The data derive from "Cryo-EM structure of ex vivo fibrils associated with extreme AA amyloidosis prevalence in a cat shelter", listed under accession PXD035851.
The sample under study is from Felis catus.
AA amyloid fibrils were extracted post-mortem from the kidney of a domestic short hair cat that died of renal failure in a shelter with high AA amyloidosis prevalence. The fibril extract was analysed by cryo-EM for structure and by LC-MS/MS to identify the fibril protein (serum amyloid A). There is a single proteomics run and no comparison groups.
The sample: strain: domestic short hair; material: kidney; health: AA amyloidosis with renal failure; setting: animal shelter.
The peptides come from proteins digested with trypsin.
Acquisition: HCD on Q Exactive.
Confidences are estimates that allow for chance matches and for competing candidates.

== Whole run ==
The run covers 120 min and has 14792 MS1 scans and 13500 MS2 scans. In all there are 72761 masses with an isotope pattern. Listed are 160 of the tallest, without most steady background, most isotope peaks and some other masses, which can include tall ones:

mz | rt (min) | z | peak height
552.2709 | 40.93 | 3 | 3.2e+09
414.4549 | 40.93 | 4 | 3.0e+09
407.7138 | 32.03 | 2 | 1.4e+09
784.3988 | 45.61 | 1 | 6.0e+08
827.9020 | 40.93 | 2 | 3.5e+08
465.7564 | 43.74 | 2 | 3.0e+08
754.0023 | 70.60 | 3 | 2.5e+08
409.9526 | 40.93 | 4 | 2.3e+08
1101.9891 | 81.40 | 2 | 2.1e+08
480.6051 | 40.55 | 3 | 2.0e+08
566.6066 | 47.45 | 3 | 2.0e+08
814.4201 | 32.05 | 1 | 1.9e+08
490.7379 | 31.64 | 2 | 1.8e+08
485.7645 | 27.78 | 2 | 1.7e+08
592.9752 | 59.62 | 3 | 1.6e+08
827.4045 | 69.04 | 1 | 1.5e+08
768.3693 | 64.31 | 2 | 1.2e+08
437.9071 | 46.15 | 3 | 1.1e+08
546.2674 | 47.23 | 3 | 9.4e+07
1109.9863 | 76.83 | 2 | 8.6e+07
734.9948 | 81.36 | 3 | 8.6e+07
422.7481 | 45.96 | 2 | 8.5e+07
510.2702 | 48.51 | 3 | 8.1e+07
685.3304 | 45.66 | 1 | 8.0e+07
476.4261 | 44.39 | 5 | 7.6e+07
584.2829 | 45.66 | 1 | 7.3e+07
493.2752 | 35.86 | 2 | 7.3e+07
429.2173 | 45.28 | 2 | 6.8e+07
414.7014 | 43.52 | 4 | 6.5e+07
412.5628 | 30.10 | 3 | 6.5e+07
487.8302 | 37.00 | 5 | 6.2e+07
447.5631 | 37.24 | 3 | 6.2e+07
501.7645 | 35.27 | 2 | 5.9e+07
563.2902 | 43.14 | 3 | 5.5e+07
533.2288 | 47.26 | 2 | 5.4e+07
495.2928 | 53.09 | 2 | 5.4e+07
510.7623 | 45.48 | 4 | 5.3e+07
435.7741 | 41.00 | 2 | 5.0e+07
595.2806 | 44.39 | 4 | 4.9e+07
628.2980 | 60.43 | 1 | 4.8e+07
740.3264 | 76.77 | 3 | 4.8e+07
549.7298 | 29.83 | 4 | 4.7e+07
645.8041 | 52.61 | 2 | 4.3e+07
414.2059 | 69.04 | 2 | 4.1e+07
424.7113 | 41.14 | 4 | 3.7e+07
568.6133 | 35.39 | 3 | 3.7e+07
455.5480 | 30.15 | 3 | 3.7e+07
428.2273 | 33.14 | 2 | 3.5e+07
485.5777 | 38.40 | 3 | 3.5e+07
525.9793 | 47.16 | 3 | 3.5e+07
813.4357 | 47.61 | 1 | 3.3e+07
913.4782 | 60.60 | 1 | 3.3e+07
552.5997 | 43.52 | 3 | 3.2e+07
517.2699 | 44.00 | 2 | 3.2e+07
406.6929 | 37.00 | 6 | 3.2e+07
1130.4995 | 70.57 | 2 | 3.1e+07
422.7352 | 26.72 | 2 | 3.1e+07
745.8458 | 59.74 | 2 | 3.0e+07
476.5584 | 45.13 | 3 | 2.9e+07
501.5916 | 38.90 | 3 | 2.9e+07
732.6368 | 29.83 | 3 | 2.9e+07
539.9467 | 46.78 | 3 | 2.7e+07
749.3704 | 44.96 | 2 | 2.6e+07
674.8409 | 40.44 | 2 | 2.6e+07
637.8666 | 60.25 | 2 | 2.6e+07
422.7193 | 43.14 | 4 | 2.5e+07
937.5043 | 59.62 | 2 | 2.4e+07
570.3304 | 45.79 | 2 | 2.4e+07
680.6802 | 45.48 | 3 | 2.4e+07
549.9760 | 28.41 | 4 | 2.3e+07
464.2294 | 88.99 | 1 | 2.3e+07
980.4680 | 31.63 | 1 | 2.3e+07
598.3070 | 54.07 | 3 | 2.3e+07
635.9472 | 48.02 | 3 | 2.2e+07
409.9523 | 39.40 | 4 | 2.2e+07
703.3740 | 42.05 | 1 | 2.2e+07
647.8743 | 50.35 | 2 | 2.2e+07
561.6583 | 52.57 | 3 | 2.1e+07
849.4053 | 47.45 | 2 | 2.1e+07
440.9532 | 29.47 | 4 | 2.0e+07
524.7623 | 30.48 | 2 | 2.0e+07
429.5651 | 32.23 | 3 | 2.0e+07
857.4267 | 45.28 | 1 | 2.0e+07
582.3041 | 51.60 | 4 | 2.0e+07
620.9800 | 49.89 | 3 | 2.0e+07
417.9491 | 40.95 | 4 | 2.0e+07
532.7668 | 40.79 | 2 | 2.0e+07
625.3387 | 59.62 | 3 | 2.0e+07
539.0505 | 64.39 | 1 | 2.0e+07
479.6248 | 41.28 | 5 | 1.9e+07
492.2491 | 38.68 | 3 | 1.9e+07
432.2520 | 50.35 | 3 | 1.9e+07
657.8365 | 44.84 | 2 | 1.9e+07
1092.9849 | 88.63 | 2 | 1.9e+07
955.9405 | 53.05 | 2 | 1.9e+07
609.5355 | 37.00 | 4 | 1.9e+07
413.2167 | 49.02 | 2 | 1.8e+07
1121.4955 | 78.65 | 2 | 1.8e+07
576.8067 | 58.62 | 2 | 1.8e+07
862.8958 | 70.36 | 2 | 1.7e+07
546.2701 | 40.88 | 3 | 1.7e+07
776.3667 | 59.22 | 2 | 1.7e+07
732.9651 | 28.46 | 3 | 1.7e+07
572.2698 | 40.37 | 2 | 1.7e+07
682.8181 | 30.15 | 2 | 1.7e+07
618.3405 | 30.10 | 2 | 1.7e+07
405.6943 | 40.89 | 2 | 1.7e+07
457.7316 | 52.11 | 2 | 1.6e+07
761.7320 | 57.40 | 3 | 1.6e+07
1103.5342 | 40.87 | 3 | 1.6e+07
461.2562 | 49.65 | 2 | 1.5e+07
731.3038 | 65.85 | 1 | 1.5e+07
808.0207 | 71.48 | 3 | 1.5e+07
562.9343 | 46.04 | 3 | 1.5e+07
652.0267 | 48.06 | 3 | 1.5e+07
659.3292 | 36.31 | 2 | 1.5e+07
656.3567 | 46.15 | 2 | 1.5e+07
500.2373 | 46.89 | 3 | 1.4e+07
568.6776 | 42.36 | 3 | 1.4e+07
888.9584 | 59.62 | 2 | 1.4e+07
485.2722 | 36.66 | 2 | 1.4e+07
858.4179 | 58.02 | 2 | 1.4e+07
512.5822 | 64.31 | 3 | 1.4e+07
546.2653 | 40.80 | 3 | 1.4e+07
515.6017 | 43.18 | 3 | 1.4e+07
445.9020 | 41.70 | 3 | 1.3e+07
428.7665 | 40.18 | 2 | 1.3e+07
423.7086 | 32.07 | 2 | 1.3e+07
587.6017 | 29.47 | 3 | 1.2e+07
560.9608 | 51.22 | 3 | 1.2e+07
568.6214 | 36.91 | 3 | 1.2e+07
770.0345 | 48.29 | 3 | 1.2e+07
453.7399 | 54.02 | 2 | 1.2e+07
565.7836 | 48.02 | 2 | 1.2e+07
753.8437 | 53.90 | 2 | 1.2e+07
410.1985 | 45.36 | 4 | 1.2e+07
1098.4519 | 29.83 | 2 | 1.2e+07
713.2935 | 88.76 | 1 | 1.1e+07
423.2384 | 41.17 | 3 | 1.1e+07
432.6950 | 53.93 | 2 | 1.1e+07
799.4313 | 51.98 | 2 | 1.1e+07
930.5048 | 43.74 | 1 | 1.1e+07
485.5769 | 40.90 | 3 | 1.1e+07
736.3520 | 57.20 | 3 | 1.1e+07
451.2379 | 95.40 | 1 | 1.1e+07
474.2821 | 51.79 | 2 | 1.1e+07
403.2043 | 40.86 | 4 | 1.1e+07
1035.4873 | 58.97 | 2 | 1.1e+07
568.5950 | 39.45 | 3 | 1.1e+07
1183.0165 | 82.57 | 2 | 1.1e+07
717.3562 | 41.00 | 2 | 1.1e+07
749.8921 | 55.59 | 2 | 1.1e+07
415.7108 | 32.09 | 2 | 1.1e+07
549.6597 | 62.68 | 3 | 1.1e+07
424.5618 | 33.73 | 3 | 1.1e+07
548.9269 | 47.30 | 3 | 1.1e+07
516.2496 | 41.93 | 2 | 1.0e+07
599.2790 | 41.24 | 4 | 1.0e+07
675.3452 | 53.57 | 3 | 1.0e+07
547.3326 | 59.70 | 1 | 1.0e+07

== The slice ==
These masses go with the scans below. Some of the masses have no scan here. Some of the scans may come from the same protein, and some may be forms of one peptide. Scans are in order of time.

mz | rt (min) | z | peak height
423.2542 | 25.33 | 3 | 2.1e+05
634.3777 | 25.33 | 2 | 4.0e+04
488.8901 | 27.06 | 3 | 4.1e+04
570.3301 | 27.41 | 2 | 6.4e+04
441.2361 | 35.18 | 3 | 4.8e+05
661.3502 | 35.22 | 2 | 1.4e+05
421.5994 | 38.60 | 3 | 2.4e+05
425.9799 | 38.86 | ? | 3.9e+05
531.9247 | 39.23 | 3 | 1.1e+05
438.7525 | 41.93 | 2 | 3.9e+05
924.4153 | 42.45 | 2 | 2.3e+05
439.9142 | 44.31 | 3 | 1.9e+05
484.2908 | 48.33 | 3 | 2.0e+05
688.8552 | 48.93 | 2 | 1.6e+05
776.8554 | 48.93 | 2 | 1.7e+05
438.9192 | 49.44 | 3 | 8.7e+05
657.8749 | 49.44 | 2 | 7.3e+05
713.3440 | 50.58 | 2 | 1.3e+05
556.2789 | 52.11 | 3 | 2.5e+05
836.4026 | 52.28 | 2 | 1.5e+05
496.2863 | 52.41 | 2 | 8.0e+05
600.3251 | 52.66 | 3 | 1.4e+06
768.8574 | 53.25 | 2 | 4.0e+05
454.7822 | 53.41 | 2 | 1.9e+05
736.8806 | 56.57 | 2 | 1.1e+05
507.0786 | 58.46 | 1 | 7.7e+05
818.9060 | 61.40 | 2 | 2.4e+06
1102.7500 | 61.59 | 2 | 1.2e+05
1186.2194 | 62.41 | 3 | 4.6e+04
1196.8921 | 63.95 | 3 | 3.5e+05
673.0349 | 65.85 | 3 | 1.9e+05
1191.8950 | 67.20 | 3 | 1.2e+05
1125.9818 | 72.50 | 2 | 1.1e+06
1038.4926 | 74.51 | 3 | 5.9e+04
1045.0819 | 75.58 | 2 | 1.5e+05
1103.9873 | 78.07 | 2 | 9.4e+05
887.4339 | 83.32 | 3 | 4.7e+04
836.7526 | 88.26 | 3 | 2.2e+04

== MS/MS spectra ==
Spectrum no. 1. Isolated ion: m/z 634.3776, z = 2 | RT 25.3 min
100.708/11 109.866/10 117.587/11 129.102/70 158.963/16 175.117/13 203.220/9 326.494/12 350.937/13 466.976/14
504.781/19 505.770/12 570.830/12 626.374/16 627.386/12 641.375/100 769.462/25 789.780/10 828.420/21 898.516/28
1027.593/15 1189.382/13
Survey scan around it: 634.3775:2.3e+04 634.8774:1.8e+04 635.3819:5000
Peak identities: 641.375 -> y5, 898.516 -> y7, 769.462 -> y6, 504.781 -> y8-18^2+, 175.117 -> y1, 627.386 -> b5
Proposed peptides:
1. KLQEKPQIQR - fairly confident
Source protein: Pregnancy zone protein-like (PZP, A0ABI7YCX2)

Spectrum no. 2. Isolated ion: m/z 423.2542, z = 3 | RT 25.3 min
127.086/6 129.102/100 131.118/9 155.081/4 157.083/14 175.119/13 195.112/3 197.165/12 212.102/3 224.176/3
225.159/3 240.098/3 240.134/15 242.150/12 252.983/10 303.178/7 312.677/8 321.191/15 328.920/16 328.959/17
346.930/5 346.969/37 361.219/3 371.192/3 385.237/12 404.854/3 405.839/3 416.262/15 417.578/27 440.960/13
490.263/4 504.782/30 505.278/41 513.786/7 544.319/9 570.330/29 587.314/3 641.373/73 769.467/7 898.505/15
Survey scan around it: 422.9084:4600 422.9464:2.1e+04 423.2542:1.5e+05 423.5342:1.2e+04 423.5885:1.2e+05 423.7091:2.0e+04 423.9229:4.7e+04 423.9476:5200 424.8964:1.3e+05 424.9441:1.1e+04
The same neutral mass as scan 1, in a different charge state and at about the same time. Shared peaks include that scan's y1, y5, y6 and y7.
Peak identities: 641.373 -> y5, 505.278 -> y8-17^2+, 504.782 -> y8-18^2+, 570.330 -> y9^2+, 417.578 -> prec-17^3+, 898.505 -> y7, 321.191 -> y5^2+, 416.262 -> y3, 175.119 -> y1, 242.150 -> internal LQ, 385.237 -> y6^2+, 544.319 -> y4, 312.677 -> y5-17^2+, 769.467 -> y6, 303.178 -> y2, 513.786 -> y8^2+, 225.159 -> b2-17, 371.192 -> internal LQE, 224.176 -> b2-18
Proposed peptides:
1. KLQEKPQIQR - confident
Source protein: Pregnancy zone protein-like (PZP, A0ABI7YCX2)

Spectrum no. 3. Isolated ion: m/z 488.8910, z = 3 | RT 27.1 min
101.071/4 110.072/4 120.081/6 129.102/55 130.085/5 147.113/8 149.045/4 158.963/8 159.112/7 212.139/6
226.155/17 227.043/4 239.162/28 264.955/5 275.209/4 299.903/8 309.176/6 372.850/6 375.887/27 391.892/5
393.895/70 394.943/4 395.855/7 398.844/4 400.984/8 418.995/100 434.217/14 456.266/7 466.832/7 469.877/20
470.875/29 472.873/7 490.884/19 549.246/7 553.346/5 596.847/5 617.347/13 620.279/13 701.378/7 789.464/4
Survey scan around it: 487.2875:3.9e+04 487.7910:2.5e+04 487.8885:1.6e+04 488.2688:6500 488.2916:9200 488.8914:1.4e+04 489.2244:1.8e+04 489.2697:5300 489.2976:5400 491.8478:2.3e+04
Peak identities: -
Proposed peptides: no reliable match

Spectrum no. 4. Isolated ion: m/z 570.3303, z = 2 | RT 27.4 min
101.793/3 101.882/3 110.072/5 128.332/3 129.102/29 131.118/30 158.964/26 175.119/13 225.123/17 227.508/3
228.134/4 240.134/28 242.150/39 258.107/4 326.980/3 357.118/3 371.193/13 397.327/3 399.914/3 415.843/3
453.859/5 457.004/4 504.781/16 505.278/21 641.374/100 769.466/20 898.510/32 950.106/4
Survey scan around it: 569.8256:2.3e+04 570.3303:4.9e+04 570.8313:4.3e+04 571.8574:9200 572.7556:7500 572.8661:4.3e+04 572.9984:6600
Relative to scan 1, this peptide measures about 128.09 Da lighter. The peaks in common include scan 1's y1, y5, y6 and y7.
Peak identities: 641.374 -> y5, 242.150 -> b2, 898.510 -> y7, 505.278 -> y8-17^2+, 769.466 -> y6, 225.123 -> b2-17, 504.781 -> y8-18^2+, 175.119 -> y1, 371.193 -> b3, 258.107 -> internal QE
Proposed peptides:
1. LQEKPQIQR - confident
Source protein: Pregnancy zone protein-like (PZP, A0ABI7YCX2)

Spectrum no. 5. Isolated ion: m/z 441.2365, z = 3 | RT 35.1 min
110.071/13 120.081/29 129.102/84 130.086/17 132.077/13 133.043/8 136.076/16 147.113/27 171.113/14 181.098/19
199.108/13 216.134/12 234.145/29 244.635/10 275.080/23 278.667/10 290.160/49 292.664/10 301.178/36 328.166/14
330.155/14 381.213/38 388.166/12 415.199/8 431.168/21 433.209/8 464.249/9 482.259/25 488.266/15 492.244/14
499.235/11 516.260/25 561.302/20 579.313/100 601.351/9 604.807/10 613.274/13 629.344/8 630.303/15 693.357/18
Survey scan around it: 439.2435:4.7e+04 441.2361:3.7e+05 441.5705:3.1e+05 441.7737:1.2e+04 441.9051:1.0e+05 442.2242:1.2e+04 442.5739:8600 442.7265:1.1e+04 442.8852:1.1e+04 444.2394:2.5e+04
Peak identities: 579.313 -> y5, 129.102 -> y1-18, 290.160 -> y5^2+, 381.213 -> y3, 120.081 -> Imm-F, 234.145 -> y2, 147.113 -> y1, 516.260 -> b4, 482.259 -> y4, 275.080 -> internal NC[Carbamidomethyl], 561.302 -> y5-18, 181.098 -> internal PT-18, 693.357 -> y6, 130.086 -> y1-17, 488.266 -> a4, 171.113 -> internal PT-28, 199.108 -> internal PT, 388.166 -> internal NC[Carbamidomethyl]L, 216.134 -> y2-18, 499.235 -> b4-17, 604.807 -> y10^2+, 601.351 -> a5, 464.249 -> y4-18, 433.209 -> internal PTFS, 133.043 -> Imm-C(cam), 629.344 -> b5
Proposed peptides:
1. IKNC[Carbamidomethyl]LNPTFSK - confident
Source protein: C2 domain-containing protein (CPNE3, A0ABI7XRD3)

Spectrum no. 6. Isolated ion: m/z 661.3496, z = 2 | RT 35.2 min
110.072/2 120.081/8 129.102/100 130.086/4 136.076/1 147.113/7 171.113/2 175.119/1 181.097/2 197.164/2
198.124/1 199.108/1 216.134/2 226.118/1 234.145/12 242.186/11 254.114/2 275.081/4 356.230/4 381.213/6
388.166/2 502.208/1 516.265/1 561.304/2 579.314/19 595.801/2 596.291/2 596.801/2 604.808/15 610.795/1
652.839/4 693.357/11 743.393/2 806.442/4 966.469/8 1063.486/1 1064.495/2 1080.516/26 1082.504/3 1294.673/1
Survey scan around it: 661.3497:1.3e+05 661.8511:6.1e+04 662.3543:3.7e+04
Same neutral mass as scan 5, at another charge and at about the same time. Recurring here: scan 5's b4, y1, y2, y3, y5, y6 and y10^2+.
Peak identities: 129.102 -> y1-18, 1080.516 -> y9, 579.314 -> y5, 604.808 -> y10^2+, 234.145 -> y2, 693.357 -> y6, 242.186 -> b2, 120.081 -> Imm-F, 966.469 -> y8, 147.113 -> y1, 381.213 -> y3, 806.442 -> y7, 356.230 -> b3, 275.081 -> internal NC[Carbamidomethyl], 652.839 -> prec-17^2+, 130.086 -> y1-17, 388.166 -> internal NC[Carbamidomethyl]L, 743.393 -> b6, 561.304 -> y5-18, 595.801 -> y10-18^2+, 216.134 -> y2-18, 181.097 -> internal PT-18, 596.291 -> y10-17^2+, 1064.495 -> y9-17 isotope, 171.113 -> internal PT-28, 199.108 -> internal PT, 502.208 -> internal NC[Carbamidomethyl]LN, 1063.486 -> y9-17, 516.265 -> b4
Proposed peptides:
1. IKNC[Carbamidomethyl]LNPTFSK - confident
Source protein: C2 domain-containing protein (CPNE3, A0ABI7XRD3)

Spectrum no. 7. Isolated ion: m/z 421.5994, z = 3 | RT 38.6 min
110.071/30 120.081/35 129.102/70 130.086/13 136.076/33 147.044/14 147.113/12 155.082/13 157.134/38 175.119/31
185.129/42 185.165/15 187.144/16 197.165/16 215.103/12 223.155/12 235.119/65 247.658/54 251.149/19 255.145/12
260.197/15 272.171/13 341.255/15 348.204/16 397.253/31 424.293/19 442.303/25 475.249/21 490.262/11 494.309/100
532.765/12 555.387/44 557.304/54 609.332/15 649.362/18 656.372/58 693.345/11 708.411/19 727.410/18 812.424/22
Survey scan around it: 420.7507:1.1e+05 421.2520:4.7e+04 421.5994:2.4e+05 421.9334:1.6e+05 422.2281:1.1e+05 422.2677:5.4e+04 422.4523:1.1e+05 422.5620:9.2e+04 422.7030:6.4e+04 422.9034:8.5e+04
Peak identities: 494.309 -> y4, 129.102 -> y1-18, 247.658 -> y4^2+, 555.387 -> b5, 397.253 -> y3, 110.071 -> Imm-H, 442.303 -> b4, 708.411 -> y6, 424.293 -> b4-18, 348.204 -> internal PHI, 609.332 -> y5, 341.255 -> b3, 260.197 -> y2, 130.086 -> y1-17, 147.113 -> y1
Proposed peptides:
1. KLVTIVDPHIK - confident
Source protein: Glucosidase II alpha subunit (GANAB, A0ABI8ARR4)

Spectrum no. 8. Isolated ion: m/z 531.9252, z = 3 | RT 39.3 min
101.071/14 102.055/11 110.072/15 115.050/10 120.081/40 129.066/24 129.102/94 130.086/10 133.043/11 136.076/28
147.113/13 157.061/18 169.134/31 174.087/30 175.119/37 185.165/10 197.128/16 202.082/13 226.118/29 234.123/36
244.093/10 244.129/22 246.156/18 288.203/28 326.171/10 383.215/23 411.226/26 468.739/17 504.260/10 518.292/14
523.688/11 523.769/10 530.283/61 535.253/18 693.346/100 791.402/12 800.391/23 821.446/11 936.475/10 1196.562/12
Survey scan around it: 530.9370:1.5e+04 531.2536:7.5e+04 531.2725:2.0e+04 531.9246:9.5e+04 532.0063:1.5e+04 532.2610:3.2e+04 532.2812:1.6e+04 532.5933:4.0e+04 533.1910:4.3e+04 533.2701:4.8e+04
Peak identities: 129.102 -> y1-18, 120.081 -> Imm-F, 174.087 -> a2, 518.292 -> y4, 202.082 -> b2, 147.113 -> y1, 791.402 -> y6, 1196.562 -> y9, 102.055 -> Imm-E, 133.043 -> Imm-C(cam), 130.086 -> y1-17
Proposed peptides:
1. NSPVEFEC[Carbamidomethyl]INEKK - fairly confident
Source protein: C2 domain-containing protein (CPNE3, A0ABI7XRD3)

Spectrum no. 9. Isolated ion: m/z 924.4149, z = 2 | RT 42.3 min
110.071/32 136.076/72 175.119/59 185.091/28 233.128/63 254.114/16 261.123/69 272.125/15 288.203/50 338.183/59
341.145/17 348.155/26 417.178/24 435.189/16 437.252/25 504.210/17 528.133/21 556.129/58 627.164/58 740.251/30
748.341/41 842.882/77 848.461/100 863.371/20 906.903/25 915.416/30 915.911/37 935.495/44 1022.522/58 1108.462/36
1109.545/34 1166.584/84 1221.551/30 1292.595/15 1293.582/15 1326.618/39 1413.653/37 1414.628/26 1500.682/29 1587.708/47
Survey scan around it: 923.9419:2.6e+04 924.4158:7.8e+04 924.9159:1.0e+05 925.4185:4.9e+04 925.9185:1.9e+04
Peak identities: 848.461 -> y7, 1166.584 -> y11, 842.882 -> y16^2+, 136.076 -> Imm-Y, 261.123 -> b2, 233.128 -> a2, 175.119 -> y1, 338.183 -> y2, 1022.522 -> y9, 1587.708 -> y15, 935.495 -> y8, 1326.618 -> y12, 915.911 -> prec-17^2+, 1413.653 -> y13, 1109.545 -> y10, 915.416 -> prec-18^2+, 1500.682 -> y14, 185.091 -> internal PS, 348.155 -> b3, 437.252 -> y3, 417.178 -> b4-18, 504.210 -> b5-18, 254.114 -> internal PSS-18, 435.189 -> b4, 272.125 -> internal PSS
Proposed peptides:
1. YPSSSC[Carbamidomethyl]GSSSPSNLVYR - confident
Source protein: Keratin-associated protein (LOC101082768, A0ABI7Z1C1) (or a close relative)

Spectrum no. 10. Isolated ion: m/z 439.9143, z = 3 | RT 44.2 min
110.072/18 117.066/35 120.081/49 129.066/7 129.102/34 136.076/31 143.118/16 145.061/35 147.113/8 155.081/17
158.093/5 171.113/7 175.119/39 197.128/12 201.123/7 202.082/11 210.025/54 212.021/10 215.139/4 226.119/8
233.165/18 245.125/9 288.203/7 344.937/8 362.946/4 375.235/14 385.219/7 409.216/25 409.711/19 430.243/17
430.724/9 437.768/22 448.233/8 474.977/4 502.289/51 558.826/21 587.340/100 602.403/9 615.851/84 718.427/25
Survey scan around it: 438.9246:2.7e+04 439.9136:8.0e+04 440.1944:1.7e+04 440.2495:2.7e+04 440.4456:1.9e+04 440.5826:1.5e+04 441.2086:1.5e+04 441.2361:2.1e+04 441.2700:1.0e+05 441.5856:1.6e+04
Peak identities: 587.340 -> y10^2+, 615.851 -> y11^2+, 502.289 -> y8^2+, 120.081 -> Imm-F, 175.119 -> y1, 117.066 -> a2, 145.061 -> b2, 718.427 -> y6, 437.768 -> y7^2+, 558.826 -> y9^2+, 143.118 -> internal GL-28, 375.235 -> y3, 202.082 -> b3, 245.125 -> y2-17, 171.113 -> internal GL, 201.123 -> internal LS, 158.093 -> y1-17
Proposed peptides:
1. SGGLERPFVLSR - confident
Source protein: Glucosidase II alpha subunit (GANAB, A0ABI8ARR4)

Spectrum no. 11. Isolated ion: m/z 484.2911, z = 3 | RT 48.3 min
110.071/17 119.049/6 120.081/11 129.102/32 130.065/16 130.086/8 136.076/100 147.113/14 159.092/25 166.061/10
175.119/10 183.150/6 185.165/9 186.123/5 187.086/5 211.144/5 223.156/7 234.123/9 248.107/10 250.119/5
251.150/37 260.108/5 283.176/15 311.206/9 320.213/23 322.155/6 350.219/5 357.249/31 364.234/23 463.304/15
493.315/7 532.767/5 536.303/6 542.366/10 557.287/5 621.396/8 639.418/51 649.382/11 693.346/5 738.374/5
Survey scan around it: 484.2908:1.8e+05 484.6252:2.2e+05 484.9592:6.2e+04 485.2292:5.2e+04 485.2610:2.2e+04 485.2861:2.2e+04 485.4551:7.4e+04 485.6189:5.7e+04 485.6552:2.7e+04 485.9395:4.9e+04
Peak identities: 136.076 -> Imm-Y, 639.418 -> y6, 251.150 -> b2, 129.102 -> y1-18, 357.249 -> y3, 159.092 -> Imm-W, 364.234 -> b3, 320.213 -> y6^2+, 110.071 -> Imm-H, 463.304 -> b4, 283.176 -> internal PGK, 147.113 -> y1, 649.382 -> b5, 542.366 -> y5, 130.086 -> y1-17, 223.156 -> a2, 493.315 -> internal PGKPL, 183.150 -> internal PL-28, 211.144 -> internal PL, 350.219 -> internal HLV, 186.123 -> internal GK
Proposed peptides:
1. IHLVWYPGKPLK - confident
Source protein: Retinoic acid receptor responder 1 (RARRES1, A0ABI7WX26)

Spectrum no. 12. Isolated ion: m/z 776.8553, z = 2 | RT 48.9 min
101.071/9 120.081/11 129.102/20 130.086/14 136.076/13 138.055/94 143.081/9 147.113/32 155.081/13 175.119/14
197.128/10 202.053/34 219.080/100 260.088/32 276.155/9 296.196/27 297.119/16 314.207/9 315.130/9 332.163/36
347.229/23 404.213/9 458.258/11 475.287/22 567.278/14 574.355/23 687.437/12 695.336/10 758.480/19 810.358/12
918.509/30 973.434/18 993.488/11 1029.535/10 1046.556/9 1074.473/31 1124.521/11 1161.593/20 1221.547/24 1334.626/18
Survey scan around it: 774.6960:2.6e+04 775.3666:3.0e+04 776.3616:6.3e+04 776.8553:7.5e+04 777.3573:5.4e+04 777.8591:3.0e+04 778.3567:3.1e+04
Peak identities: 219.080 -> b2, 332.163 -> b3, 147.113 -> y1, 1074.473 -> y8, 1221.547 -> y9, 129.102 -> y1-18, 973.434 -> y7, 1334.626 -> y10, 130.086 -> y1-17, 567.278 -> y4, 155.081 -> b2-64, 136.076 -> Imm-Y, 810.358 -> y6, 120.081 -> Imm-F, 695.336 -> y5, 101.071 -> Imm-Q, 276.155 -> y2, 404.213 -> y3
Proposed peptides:
1. AM[Oxidation]LFTYDQYQEK - confident
Source protein: C1q domain-containing protein (ADIPOQ, A0ABI7ZDP2)

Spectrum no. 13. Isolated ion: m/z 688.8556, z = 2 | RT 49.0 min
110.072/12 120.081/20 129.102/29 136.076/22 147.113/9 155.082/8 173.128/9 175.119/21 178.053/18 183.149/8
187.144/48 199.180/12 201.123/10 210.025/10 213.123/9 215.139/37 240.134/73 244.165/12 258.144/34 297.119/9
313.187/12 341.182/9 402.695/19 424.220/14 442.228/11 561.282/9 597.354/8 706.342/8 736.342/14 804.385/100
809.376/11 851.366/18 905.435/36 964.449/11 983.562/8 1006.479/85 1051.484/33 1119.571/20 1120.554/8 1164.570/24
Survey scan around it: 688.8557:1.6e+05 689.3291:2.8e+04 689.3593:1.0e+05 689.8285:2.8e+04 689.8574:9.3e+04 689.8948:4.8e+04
Peak identities: 804.385 -> y6, 1006.479 -> y8, 240.134 -> b3-18, 187.144 -> internal IT-28, 215.139 -> internal IT, 905.435 -> y7, 258.144 -> b3, 175.119 -> y1, 1119.571 -> y9, 402.695 -> y6^2+, 201.123 -> internal SI, 173.128 -> internal SI-28
Proposed peptides:
1. GSIITTPC[Carbamidomethyl]VIC[Carbamidomethyl]R - fairly confident
Source protein: DnaJ heat shock protein family (Hsp40) member A3 (DNAJA3, A0ABI7WH61)

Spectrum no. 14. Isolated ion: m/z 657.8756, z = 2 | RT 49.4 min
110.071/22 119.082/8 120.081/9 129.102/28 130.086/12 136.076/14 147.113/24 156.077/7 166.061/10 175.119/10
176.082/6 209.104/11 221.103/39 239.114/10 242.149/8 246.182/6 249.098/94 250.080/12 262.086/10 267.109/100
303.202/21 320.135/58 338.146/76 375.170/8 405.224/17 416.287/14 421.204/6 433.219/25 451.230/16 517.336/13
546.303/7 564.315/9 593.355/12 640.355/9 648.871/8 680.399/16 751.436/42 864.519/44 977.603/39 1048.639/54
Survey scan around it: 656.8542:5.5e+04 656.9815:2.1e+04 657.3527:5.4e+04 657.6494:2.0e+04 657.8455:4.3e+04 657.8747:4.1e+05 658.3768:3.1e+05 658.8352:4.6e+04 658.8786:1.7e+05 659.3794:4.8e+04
Peak identities: 267.109 -> b2, 249.098 -> b2-18, 338.146 -> b3, 320.135 -> b3-18, 1048.639 -> y10, 864.519 -> y8, 751.436 -> y7, 977.603 -> y9, 129.102 -> y1-18, 433.219 -> b4-18, 147.113 -> y1, 110.071 -> Imm-H, 303.202 -> y3, 451.230 -> b4, 680.399 -> y6, 136.076 -> Imm-Y, 416.287 -> y4, 517.336 -> y5, 593.355 -> y11^2+, 130.086 -> y1-17, 209.104 -> internal HA, 239.114 -> a2, 564.315 -> b5, 648.871 -> prec-18^2+, 546.303 -> b5-18, 246.182 -> y2
Proposed peptides:
1. EHALLAYTLGVK - confident
Source protein: Elongation factor 1-alpha 1 (EEF1A1, Q66RN5)

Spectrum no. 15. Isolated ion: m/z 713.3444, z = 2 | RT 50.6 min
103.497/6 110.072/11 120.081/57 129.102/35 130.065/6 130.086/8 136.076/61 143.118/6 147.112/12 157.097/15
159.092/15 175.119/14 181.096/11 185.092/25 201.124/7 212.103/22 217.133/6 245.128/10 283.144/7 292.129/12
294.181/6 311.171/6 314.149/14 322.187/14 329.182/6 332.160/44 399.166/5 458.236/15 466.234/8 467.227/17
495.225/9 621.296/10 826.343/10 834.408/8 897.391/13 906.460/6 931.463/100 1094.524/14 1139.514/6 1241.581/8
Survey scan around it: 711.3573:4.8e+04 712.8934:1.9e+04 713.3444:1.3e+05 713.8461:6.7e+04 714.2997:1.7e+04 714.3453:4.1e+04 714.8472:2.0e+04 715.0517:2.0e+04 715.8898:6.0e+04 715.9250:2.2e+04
Peak identities: 931.463 -> y8, 136.076 -> Imm-Y, 120.081 -> Imm-F, 332.160 -> b3, 185.092 -> b2, 212.103 -> internal PN, 467.227 -> a4, 458.236 -> y4, 157.097 -> a2, 314.149 -> b3-18, 1094.524 -> y9, 175.119 -> y1, 621.296 -> y5, 245.128 -> internal PF, 495.225 -> b4, 834.408 -> y7, 466.234 -> y8^2+, 1241.581 -> y10, 217.133 -> internal PF-28, 311.171 -> internal PNV
Proposed peptides:
1. SPFYPNVYPGER - confident
Source protein: Cubilin (CUBN, A0ABI7YTC7)

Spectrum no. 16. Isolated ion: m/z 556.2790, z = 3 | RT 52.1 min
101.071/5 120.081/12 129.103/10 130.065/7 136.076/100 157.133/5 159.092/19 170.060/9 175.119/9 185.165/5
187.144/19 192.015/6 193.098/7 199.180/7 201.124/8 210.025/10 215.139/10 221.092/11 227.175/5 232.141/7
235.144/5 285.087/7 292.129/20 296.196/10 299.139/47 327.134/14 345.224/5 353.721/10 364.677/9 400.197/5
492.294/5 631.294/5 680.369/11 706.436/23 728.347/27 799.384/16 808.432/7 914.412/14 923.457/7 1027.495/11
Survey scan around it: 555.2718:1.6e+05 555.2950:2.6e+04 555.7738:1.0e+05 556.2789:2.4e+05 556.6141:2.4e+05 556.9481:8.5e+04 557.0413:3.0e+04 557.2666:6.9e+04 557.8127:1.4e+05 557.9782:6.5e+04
Peak identities: 136.076 -> Imm-Y, 299.139 -> a2, 728.347 -> y6, 187.144 -> internal TI-28, 799.384 -> y7, 327.134 -> b2, 914.412 -> y8, 120.081 -> Imm-F, 1027.495 -> y9, 215.139 -> internal TI, 364.677 -> y6^2+, 201.124 -> internal VT, 199.180 -> internal II-28, 400.197 -> y7^2+, 227.175 -> internal II, 631.294 -> y5
Proposed peptides:
1. YYVTIIDAPGHRDF - fairly confident
Source protein: Elongation factor 1-alpha 1 (EEF1A1, Q66RN5)

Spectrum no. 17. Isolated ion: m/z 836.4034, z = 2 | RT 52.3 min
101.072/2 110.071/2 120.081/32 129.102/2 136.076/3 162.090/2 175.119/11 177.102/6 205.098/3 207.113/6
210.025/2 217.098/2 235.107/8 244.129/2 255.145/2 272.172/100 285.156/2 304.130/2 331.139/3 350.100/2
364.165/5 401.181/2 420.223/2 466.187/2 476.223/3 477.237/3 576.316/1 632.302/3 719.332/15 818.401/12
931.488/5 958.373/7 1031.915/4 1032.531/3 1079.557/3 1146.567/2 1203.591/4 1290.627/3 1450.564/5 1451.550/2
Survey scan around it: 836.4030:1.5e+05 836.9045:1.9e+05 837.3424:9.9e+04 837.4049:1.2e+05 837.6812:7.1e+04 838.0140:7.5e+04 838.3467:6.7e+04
Peak identities: 272.172 -> y2, 120.081 -> Imm-F, 719.332 -> y7, 818.401 -> y8, 175.119 -> y1, 235.107 -> b2, 207.113 -> a2, 931.488 -> y9, 364.165 -> b3-18, 1203.591 -> y12, 1290.627 -> y13, 632.302 -> y6, 1032.531 -> y10, 255.145 -> y2-17, 1146.567 -> y11, 217.098 -> b2-18
Proposed peptides:
1. FSFSGNTLVSSSADPR - confident
Source protein: Glucosidase II alpha subunit (GANAB, A0ABI8ARR4)

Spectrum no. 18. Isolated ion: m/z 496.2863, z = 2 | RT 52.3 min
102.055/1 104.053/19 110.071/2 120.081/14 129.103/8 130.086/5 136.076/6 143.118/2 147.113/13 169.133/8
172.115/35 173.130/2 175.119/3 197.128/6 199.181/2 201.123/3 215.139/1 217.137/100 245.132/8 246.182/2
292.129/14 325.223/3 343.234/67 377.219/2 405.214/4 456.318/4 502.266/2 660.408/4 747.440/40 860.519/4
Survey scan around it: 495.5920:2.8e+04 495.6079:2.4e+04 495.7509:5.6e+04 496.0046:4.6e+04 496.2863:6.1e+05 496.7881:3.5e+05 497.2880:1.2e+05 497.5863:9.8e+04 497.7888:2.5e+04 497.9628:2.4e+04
Peak identities: 217.137 -> a2, 343.234 -> y3, 747.440 -> y7, 104.053 -> Imm-M, 292.129 -> internal SGF, 120.081 -> Imm-F, 147.113 -> y1, 245.132 -> b2, 129.103 -> y1-18, 169.133 -> internal PV-28, 197.128 -> internal PV, 130.086 -> y1-17, 456.318 -> y4, 860.519 -> y8, 660.408 -> y6, 405.214 -> internal ISGF, 201.123 -> internal IS, 325.223 -> y3-18, 246.182 -> y2, 173.130 -> internal IS-28
Proposed peptides:
1. MISGFIPVK - confident
Source protein: Pregnancy zone protein-like (PZP, A0ABI7YCX2)

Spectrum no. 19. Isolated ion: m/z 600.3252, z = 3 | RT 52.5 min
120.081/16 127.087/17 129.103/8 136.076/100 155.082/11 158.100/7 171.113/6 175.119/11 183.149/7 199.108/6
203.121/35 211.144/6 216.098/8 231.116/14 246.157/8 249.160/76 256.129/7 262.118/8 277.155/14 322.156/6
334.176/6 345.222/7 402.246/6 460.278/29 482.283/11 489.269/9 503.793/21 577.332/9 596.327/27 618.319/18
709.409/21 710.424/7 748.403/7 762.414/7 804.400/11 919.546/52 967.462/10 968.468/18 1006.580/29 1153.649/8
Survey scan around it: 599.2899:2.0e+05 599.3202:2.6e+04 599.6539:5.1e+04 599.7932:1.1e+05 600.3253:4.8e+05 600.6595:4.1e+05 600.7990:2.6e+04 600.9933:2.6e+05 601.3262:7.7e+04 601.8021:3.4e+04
Peak identities: 136.076 -> Imm-Y, 249.160 -> a2, 919.546 -> y8, 460.278 -> y8^2+, 1006.580 -> y9, 596.327 -> y5, 709.409 -> y6, 503.793 -> y9^2+, 127.087 -> internal GP-28, 120.081 -> Imm-F, 277.155 -> b2, 175.119 -> y1, 482.283 -> y4, 155.082 -> internal GP, 489.269 -> y13^3+, 577.332 -> y10^2+, 246.157 -> y2, 262.118 -> internal NF, 1153.649 -> y10, 216.098 -> internal TN, 183.149 -> internal PI-28, 345.222 -> y3, 256.129 -> internal GPT, 334.176 -> b3, 171.113 -> internal VA, 199.108 -> internal PT, 211.144 -> internal PI
Proposed peptides:
1. LYGPTNFSPIINHVAR - confident
Source protein: C2 domain-containing protein (CPNE3, A0ABI7XRD3)

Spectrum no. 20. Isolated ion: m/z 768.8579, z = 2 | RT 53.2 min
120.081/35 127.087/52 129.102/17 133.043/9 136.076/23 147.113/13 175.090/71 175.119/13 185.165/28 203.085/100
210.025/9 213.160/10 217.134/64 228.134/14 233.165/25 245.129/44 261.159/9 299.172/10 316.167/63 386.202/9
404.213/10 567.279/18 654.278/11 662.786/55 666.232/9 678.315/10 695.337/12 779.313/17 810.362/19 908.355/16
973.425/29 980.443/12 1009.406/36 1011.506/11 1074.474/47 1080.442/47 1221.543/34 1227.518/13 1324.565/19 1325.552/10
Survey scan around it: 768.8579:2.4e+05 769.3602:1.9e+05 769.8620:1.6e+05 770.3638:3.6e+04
Compared with scan 12, the neutral mass is about 15.99 Da lighter. Shared peaks include scan 12's y1, y3, y4, y5, y6, y7, y8 and y9. Shifted by that mass: that scan's b2 to 203.085, b3 to 316.167.
Peak identities: 203.085 -> b2, 175.090 -> a2, 316.167 -> b3, 1074.474 -> y8, 120.081 -> Imm-F, 1221.543 -> y9, 973.425 -> y7, 233.165 -> internal LF-28, 136.076 -> Imm-Y, 810.362 -> y6, 567.279 -> y4, 129.102 -> y1-18, 147.113 -> y1, 695.337 -> y5, 404.213 -> y3, 678.315 -> y5-17, 261.159 -> internal LF, 386.202 -> y3-18
Proposed peptides:
1. AMLFTYDQYQEK - confident
Source protein: C1q domain-containing protein (ADIPOQ, A0ABI7ZDP2)

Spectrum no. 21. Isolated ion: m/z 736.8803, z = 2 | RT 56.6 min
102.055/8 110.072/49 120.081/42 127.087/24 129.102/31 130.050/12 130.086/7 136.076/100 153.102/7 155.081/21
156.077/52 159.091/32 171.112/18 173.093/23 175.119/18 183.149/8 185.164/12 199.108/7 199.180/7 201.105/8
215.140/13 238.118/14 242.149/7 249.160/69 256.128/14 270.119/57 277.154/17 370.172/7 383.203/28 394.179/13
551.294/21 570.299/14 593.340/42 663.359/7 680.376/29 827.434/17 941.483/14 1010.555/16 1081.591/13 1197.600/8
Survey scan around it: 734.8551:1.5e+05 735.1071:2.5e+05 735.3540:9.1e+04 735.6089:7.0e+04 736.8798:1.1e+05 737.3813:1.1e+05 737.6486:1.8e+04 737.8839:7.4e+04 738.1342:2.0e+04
Against scan 19, this peptide measures about 326.21 Da lighter. Shared peaks include that scan's b2. Moved by the same mass: that scan's y4 to 156.077 (y1 here), y5 to 270.119 (y2 here), y6 to 383.203 (y3 here), y8 to 593.340 (y5 here), y9 to 680.376 (y6 here).
Peak identities: 136.076 -> Imm-Y, 249.160 -> a2, 270.119 -> y2, 156.077 -> y1, 110.072 -> Imm-H, 120.081 -> Imm-F, 593.340 -> y5, 680.376 -> y6, 383.203 -> y3, 127.087 -> internal GP-28, 155.081 -> internal GP, 171.112 -> internal PT-28, 277.154 -> b2, 827.434 -> y7, 570.299 -> y10^2+, 941.483 -> y8, 256.128 -> internal GPT, 238.118 -> internal GPT-18, 199.108 -> internal PT, 370.172 -> internal GPTN
Proposed peptides:
1. LYGPTNFSPIINH - confident
Source protein: C2 domain-containing protein (CPNE3, A0ABI7XRD3)

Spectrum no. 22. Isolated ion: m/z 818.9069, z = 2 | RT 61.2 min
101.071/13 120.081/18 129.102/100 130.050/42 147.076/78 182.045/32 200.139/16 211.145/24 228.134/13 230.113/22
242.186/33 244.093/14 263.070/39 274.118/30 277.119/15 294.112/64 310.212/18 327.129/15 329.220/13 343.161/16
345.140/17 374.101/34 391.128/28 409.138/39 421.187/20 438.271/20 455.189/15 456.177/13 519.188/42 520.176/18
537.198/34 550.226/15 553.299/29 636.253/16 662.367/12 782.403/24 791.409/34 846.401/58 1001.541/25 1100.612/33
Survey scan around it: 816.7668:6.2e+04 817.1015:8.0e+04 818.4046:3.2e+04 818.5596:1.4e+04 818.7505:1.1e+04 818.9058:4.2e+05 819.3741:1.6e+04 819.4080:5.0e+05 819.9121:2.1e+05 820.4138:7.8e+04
Peak identities: 147.076 -> y2, 294.112 -> y3, 409.138 -> y4, 391.128 -> y4-18, 230.113 -> y3-64, 345.140 -> y4-64, 101.071 -> Imm-Q
Proposed peptides:
1. EVTQKLDLITSDM[Oxidation]AG - doubtful
Source protein: Discoidin, CUB and LCCL domain containing 1 (DCBLD1, A0ABI7XCX4), if the peptide is right

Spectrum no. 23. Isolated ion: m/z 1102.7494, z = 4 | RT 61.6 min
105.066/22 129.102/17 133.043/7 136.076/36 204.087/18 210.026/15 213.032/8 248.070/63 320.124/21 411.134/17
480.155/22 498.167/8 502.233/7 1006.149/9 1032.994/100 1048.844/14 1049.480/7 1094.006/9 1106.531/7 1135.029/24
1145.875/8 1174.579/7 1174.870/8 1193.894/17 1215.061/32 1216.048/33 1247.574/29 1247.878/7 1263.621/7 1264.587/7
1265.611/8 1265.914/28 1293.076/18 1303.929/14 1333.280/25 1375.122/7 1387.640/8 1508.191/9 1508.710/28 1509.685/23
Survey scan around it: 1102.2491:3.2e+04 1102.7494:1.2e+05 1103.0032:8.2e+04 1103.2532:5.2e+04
Peak identities: 1032.994 -> y18^2+, 248.070 -> b2, 136.076 -> Imm-Y, 1215.061 -> y21^2+, 1265.914 -> y35^3+, 1135.029 -> y20^2+, 480.155 -> b4-18, 1293.076 -> y23^2+, 411.134 -> b3, 1508.191 -> y27^2+, 498.167 -> b4, 133.043 -> Imm-C(cam), 1264.587 -> y22^2+, 1106.531 -> y19^2+, 1174.579 -> y32^3+
Proposed peptides:
1. SC[Carbamidomethyl]YSLGC[Carbamidomethyl]GSSGFKPLGYGVC[Carbamidomethyl]GFPSLSYGSSFC[Carbamidomethyl]RPTYLSSR at M+2 - fairly confident
Source protein: Keratin-associated protein (LOC101082768, A0ABI7Z1C1) (or a close relative)

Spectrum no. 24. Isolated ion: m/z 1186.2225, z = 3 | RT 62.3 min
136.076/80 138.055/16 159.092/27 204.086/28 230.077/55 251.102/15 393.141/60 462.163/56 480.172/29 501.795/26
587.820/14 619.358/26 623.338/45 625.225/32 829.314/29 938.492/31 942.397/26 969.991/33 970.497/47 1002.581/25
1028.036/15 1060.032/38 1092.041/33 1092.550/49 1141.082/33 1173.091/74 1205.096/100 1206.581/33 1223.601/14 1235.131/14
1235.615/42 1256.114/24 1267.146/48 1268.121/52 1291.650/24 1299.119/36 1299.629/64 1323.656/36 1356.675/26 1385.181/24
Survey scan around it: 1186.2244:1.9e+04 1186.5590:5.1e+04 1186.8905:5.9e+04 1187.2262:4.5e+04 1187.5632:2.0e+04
Peak identities: 1205.096 -> y22-18^2+, 136.076 -> Imm-Y, 1299.629 -> y24-17^2+, 393.141 -> b3, 462.163 -> b4-18, 230.077 -> b2, 1092.550 -> y20-17^2+, 623.338 -> y11^2+, 1092.041 -> y20-18^2+, 625.225 -> b5-18, 829.314 -> b6, 480.172 -> b4, 159.092 -> Imm-W, 501.795 -> y8^2+, 942.397 -> b7, 619.358 -> y5, 1002.581 -> y8, 1256.114 -> y23-17^2+, 251.102 -> internal YS, 587.820 -> y10^2+
Proposed peptides:
1. NDYSYWLSTPEPMPMSMAPIAGDNIRPFISR - fairly confident
Source protein: Collagen IV NC1 domain-containing protein (COL4A1, A0ABI7WFR4)

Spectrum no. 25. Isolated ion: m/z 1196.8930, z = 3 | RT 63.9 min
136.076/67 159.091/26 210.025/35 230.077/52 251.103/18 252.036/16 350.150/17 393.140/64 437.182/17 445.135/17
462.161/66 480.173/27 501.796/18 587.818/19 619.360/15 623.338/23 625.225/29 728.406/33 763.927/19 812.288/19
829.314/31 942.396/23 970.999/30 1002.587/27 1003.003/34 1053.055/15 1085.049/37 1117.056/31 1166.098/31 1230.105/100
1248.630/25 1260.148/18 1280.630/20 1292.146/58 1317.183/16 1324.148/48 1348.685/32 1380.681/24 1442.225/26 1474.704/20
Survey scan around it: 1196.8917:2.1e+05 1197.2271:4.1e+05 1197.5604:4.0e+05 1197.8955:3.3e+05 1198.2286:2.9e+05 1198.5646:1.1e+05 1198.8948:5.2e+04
Against scan 24, this peptide measures about 32.01 Da heavier. The peaks in common include scan 24's b4, b6, b7, y5, y8, y8^2+, y10^2+ and y11^2+.
Peak identities: 1230.105 -> y22^2+, 136.076 -> Imm-Y, 462.161 -> b4-18, 393.140 -> b3, 1292.146 -> y24-64^2+, 230.077 -> b2, 1324.148 -> y24^2+, 1085.049 -> y20-64^2+, 1003.003 -> y18^2+, 728.406 -> y13^2+, 1348.685 -> y25-64^2+, 1117.056 -> y20^2+, 829.314 -> b6, 970.999 -> y18-64^2+, 625.225 -> b5-18, 480.173 -> b4, 1002.587 -> y8, 159.091 -> Imm-W, 1248.630 -> y23-64^2+, 1380.681 -> y25^2+, 942.396 -> b7, 623.338 -> y11^2+, 1280.630 -> y23^2+, 587.818 -> y10^2+, 812.288 -> b6-17, 763.927 -> y14^2+, 251.103 -> internal YS, 501.796 -> y8^2+, 437.182 -> internal SYW, 350.150 -> internal YW, 619.360 -> y5
Proposed peptides:
1. NDYSYWLSTPEPMPM[Oxidation]SM[Oxidation]APIAGDNIRPFISR - fairly confident
Source protein: Collagen IV NC1 domain-containing protein (COL4A1, A0ABI7WFR4)

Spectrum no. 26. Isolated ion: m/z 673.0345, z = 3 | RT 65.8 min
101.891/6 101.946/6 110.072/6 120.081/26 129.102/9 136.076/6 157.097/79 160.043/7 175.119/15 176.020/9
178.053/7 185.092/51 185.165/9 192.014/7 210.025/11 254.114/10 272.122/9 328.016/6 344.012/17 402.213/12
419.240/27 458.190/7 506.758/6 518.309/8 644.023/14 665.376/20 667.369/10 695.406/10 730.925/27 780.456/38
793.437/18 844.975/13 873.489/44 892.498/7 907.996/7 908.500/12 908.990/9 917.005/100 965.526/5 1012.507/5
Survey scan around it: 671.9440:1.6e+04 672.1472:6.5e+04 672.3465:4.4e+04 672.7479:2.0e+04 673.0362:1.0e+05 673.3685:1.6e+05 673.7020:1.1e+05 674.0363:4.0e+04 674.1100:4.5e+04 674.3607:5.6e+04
Peak identities: 917.005 -> y16^2+, 157.097 -> a2, 185.092 -> b2, 873.489 -> y15^2+, 780.456 -> y13^2+, 730.925 -> y12^2+, 419.240 -> y3, 120.081 -> Imm-F, 665.376 -> y5, 793.437 -> y6, 175.119 -> y1, 644.023 -> y17^3+, 844.975 -> y14^2+, 402.213 -> y3-17, 908.500 -> y16-17^2+, 254.114 -> b3-18, 695.406 -> y11^2+, 272.122 -> b3, 518.309 -> y4, 892.498 -> y7, 458.190 -> b5, 907.996 -> y16-18^2+, 506.758 -> b10^2+, 1012.507 -> b10, 965.526 -> y17^2+
Proposed peptides:
1. SPSGEVAIRDIVQFVPFR - confident
Source protein: C2 domain-containing protein (CPNE3, A0ABI7XRD3)

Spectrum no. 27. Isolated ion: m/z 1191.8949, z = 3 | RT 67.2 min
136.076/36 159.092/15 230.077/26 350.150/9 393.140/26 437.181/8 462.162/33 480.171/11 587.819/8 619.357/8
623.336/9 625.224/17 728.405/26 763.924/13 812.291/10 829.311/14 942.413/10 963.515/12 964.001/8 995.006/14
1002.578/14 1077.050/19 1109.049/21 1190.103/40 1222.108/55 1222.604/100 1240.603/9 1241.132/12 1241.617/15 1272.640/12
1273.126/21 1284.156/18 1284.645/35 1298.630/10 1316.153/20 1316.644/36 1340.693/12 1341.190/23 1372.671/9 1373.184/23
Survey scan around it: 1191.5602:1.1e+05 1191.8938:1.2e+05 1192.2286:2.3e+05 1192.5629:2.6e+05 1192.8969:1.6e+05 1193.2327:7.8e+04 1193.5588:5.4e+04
Peak identities: 1222.604 -> y22^2+ isotope, 1222.108 -> y22^2+, 1190.103 -> y22-64^2+, 1316.644 -> y24^2+ isotope, 136.076 -> Imm-Y, 462.162 -> b4-18, 728.405 -> y13^2+, 230.077 -> b2, 393.140 -> b3, 1109.049 -> y20^2+, 1316.153 -> y24^2+, 1077.050 -> y20-64^2+, 625.224 -> b5-18, 159.092 -> Imm-W, 1002.578 -> y8, 995.006 -> y18^2+, 829.311 -> b6, 763.924 -> y14^2+, 1272.640 -> y23^2+, 480.171 -> b4, 812.291 -> b6-17, 942.413 -> b7, 1372.671 -> y25^2+, 350.150 -> internal YW, 623.336 -> y11^2+, 619.357 -> y5, 587.819 -> y10^2+, 437.181 -> internal SYW
Proposed peptides:
1. NDYSYWLSTPEPMPM[Oxidation]SMAPIAGDNIRPFISR at M+1 - tentative
2. NDYSYWLSTPEPMPMSM[Oxidation]APIAGDNIRPFISR at M+1 - doubtful
3. NDYSYWLSTPEPMP[Oxidation]MSMAPIAGDNIRPFISR at M+1 - doubtful
The fragments leave the site open.
Source protein: Collagen IV NC1 domain-containing protein (COL4A1, A0ABI7WFR4)

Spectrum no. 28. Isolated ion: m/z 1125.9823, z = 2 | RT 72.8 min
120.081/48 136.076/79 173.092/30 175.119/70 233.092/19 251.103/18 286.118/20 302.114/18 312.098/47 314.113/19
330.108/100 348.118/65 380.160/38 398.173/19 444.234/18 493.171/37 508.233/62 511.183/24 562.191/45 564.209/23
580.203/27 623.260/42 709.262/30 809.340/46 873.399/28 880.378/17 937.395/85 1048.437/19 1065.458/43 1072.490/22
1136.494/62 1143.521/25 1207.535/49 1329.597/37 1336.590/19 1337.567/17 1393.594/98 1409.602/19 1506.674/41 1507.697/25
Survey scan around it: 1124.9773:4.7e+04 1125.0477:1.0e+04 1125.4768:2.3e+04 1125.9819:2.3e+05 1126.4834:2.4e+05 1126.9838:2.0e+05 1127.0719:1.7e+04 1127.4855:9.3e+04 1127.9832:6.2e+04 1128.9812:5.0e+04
Peak identities: -
Proposed peptides: no reliable match

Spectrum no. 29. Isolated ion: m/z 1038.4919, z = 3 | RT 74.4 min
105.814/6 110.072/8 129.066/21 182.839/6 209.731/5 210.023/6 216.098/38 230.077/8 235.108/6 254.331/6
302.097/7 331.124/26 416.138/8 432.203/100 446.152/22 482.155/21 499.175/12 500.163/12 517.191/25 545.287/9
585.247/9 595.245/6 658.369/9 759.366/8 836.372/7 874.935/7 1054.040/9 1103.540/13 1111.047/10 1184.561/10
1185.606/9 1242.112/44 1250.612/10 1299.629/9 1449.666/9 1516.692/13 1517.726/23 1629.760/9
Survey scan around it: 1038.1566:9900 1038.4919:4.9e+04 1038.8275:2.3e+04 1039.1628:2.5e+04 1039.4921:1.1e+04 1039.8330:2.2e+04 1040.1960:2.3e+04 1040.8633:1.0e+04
Peak identities: 432.203 -> y3, 1242.112 -> y20^2+, 216.098 -> b2, 331.124 -> b3, 517.191 -> b5, 446.152 -> b4, 1516.692 -> y12, 1103.540 -> y9, 499.175 -> b5-18, 500.163 -> b5-17, 1111.047 -> y18^2+, 1250.612 -> y10, 545.287 -> y4, 658.369 -> y5, 416.138 -> internal NDDA, 230.077 -> internal ND, 110.072 -> Imm-H, 302.097 -> internal DDA, 235.108 -> internal FS
Proposed peptides:
1. TNDDAIDFDYTVLLHEFSTQEIIPC[Carbamidomethyl]R at M+1 - fairly confident
Source protein: Retinoic acid receptor responder 1 (RARRES1, A0ABI7WX26)

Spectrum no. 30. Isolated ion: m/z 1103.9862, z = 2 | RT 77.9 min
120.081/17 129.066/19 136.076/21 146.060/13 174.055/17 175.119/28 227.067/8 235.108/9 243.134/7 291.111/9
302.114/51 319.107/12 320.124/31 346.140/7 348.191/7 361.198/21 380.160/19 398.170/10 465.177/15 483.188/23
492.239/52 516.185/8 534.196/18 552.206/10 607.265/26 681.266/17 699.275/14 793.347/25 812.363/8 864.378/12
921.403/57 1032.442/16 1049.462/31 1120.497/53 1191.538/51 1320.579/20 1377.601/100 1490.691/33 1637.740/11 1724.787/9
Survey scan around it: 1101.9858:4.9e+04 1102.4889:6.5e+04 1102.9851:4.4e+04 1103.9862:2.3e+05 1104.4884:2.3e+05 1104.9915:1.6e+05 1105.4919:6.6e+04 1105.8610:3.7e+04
Peak identities: -
Proposed peptides: not identified

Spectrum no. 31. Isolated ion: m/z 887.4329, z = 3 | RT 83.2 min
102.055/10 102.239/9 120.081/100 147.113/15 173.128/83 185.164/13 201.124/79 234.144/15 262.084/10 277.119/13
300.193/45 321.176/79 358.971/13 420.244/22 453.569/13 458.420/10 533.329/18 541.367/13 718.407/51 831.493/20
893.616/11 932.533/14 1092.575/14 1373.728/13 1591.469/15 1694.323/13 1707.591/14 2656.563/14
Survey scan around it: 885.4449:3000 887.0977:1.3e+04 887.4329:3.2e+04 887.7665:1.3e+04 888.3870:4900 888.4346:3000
Peak identities: 120.081 -> Imm-F, 173.128 -> a2, 321.176 -> y3, 201.124 -> b2, 718.407 -> y7, 300.193 -> b3, 420.244 -> y4, 831.493 -> y8, 533.329 -> y5, 234.144 -> y2, 147.113 -> y1, 1092.575 -> y10, 932.533 -> y9, 277.119 -> internal EF, 262.084 -> internal C[Carbamidomethyl]T, 102.055 -> Imm-E
Proposed peptides:
1. TVVLSDDDFLGEFEC[Carbamidomethyl]TLGQIVSSK at M+1 - fairly confident
Source protein: C2 domain-containing protein (CPNE3, A0ABI7XRD3)

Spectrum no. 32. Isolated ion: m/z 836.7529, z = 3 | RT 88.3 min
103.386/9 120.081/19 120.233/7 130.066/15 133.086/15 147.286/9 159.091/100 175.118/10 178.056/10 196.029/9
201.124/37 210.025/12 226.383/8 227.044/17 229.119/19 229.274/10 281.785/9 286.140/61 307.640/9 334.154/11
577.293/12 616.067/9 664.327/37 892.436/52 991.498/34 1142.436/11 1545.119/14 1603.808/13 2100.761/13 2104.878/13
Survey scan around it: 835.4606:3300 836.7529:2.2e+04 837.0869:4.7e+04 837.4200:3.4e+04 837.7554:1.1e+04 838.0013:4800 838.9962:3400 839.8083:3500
Peak identities: 159.091 -> Imm-W, 286.140 -> b3, 892.436 -> y9, 664.327 -> y7, 201.124 -> a2, 991.498 -> y10, 229.119 -> b2, 120.081 -> Imm-F, 577.293 -> y6, 334.154 -> internal FW
Proposed peptides:
1. DLGIFWLNAAETWVDISSNTAGK - fairly confident
Source protein: Glucosidase II alpha subunit (GANAB, A0ABI8ARR4)

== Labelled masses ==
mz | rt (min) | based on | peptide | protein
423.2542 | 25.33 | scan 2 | KLQEKPQIQR | PZP
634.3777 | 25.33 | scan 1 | KLQEKPQIQR | PZP
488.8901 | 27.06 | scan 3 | unknown | -
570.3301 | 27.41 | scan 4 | LQEKPQIQR | PZP
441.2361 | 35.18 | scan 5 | IKNC[Carbamidomethyl]LNPTFSK | CPNE3
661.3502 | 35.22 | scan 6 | IKNC[Carbamidomethyl]LNPTFSK | CPNE3
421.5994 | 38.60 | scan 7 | KLVTIVDPHIK | GANAB
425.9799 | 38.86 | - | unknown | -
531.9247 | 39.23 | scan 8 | NSPVEFEC[Carbamidomethyl]INEKK | CPNE3
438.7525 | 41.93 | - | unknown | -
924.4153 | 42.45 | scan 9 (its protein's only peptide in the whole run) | YPSSSC[Carbamidomethyl]GSSSPSNLVYR | Keratin-associated protein (A0ABI7Z1C1) (or a close relative) (rests on one peptide)
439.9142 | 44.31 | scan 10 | SGGLERPFVLSR | GANAB
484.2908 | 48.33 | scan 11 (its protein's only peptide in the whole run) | IHLVWYPGKPLK | RARRES1 (rests on one peptide)
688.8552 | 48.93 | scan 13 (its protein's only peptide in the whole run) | GSIITTPC[Carbamidomethyl]VIC[Carbamidomethyl]R | DNAJA3 (rests on one peptide)
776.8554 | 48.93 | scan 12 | AM[Oxidation]LFTYDQYQEK | ADIPOQ
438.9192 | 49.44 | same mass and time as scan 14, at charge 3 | EHALLAYTLGVK | EEF1A1
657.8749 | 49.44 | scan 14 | EHALLAYTLGVK | EEF1A1
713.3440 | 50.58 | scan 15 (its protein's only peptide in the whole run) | SPFYPNVYPGER | CUBN (rests on one peptide)
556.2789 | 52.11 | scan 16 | YYVTIIDAPGHRDF | EEF1A1
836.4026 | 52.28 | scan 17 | FSFSGNTLVSSSADPR | GANAB
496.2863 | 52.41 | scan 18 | MISGFIPVK | PZP
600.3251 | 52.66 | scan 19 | LYGPTNFSPIINHVAR | CPNE3
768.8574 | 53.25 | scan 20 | AMLFTYDQYQEK | ADIPOQ
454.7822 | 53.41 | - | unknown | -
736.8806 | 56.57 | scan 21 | LYGPTNFSPIINH | CPNE3
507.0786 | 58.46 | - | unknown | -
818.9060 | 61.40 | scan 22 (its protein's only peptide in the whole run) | EVTQKLDLITSDM[Oxidation]AG (only a guess) | DCBLD1, if the peptide is right (rests on one peptide)
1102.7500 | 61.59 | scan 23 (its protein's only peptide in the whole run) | SC[Carbamidomethyl]YSLGC[Carbamidomethyl]GSSGFKPLGYGVC[Carbamidomethyl]GFPSLSYGSSFC[Carbamidomethyl]RPTYLSSR at M+2 | Keratin-associated protein (A0ABI7Z1C1) (or a close relative) (rests on one peptide)
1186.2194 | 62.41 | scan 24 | NDYSYWLSTPEPMPMSMAPIAGDNIRPFISR | COL4A1
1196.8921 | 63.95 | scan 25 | NDYSYWLSTPEPMPM[Oxidation]SM[Oxidation]APIAGDNIRPFISR | COL4A1
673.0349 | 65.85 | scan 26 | SPSGEVAIRDIVQFVPFR | CPNE3
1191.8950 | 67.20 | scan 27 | NDYSYWLSTPEPMPM[Oxidation]SMAPIAGDNIRPFISR at M+1 (site uncertain) | COL4A1
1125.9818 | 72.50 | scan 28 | unknown | -
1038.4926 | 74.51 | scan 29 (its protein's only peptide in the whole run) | TNDDAIDFDYTVLLHEFSTQEIIPC[Carbamidomethyl]R at M+1 | RARRES1 (rests on one peptide)
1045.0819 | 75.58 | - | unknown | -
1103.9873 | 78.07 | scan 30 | unknown | -
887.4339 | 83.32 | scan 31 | TVVLSDDDFLGEFEC[Carbamidomethyl]TLGQIVSSK at M+1 | CPNE3
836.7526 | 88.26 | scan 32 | DLGIFWLNAAETWVDISSNTAGK | GANAB

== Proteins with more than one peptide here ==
- Scans 1, 2, 4 and 18: 3 peptides of Pregnancy zone protein-like (PZP, A0ABI7YCX2). These scans cover residues 1394-1402 and 1407-1416 of its 1485 residues.
- Scans 5, 6, 8, 19, 21, 26 and 31: 6 peptides of C2 domain-containing protein (CPNE3, A0ABI7XRD3). These scans cover residues 51-61, 86-109, 242-254, 391-406 and 476-493 of its 533 residues.
- Scans 7, 10, 17 and 32: 4 peptides of Glucosidase II alpha subunit (GANAB, A0ABI8ARR4). These scans cover residues 310-332, 462-472, 591-602 and 865-880 of its 944 residues.
- Scans 9 and 23: 2 peptides of Keratin-associated protein (LOC101082768, A0ABI7Z1C1). These scans cover residues 42-58 and 127-166 of its 186 residues.
- Scans 11 and 29: 2 peptides of Retinoic acid receptor responder 1 (RARRES1, A0ABI7WX26). These scans cover residues 356-393 of its 423 residues.
- Scans 14 and 16: 2 peptides of Elongation factor 1-alpha 1 (EEF1A1, Q66RN5). These scans cover residues 85-98 and 135-146 of its 462 residues.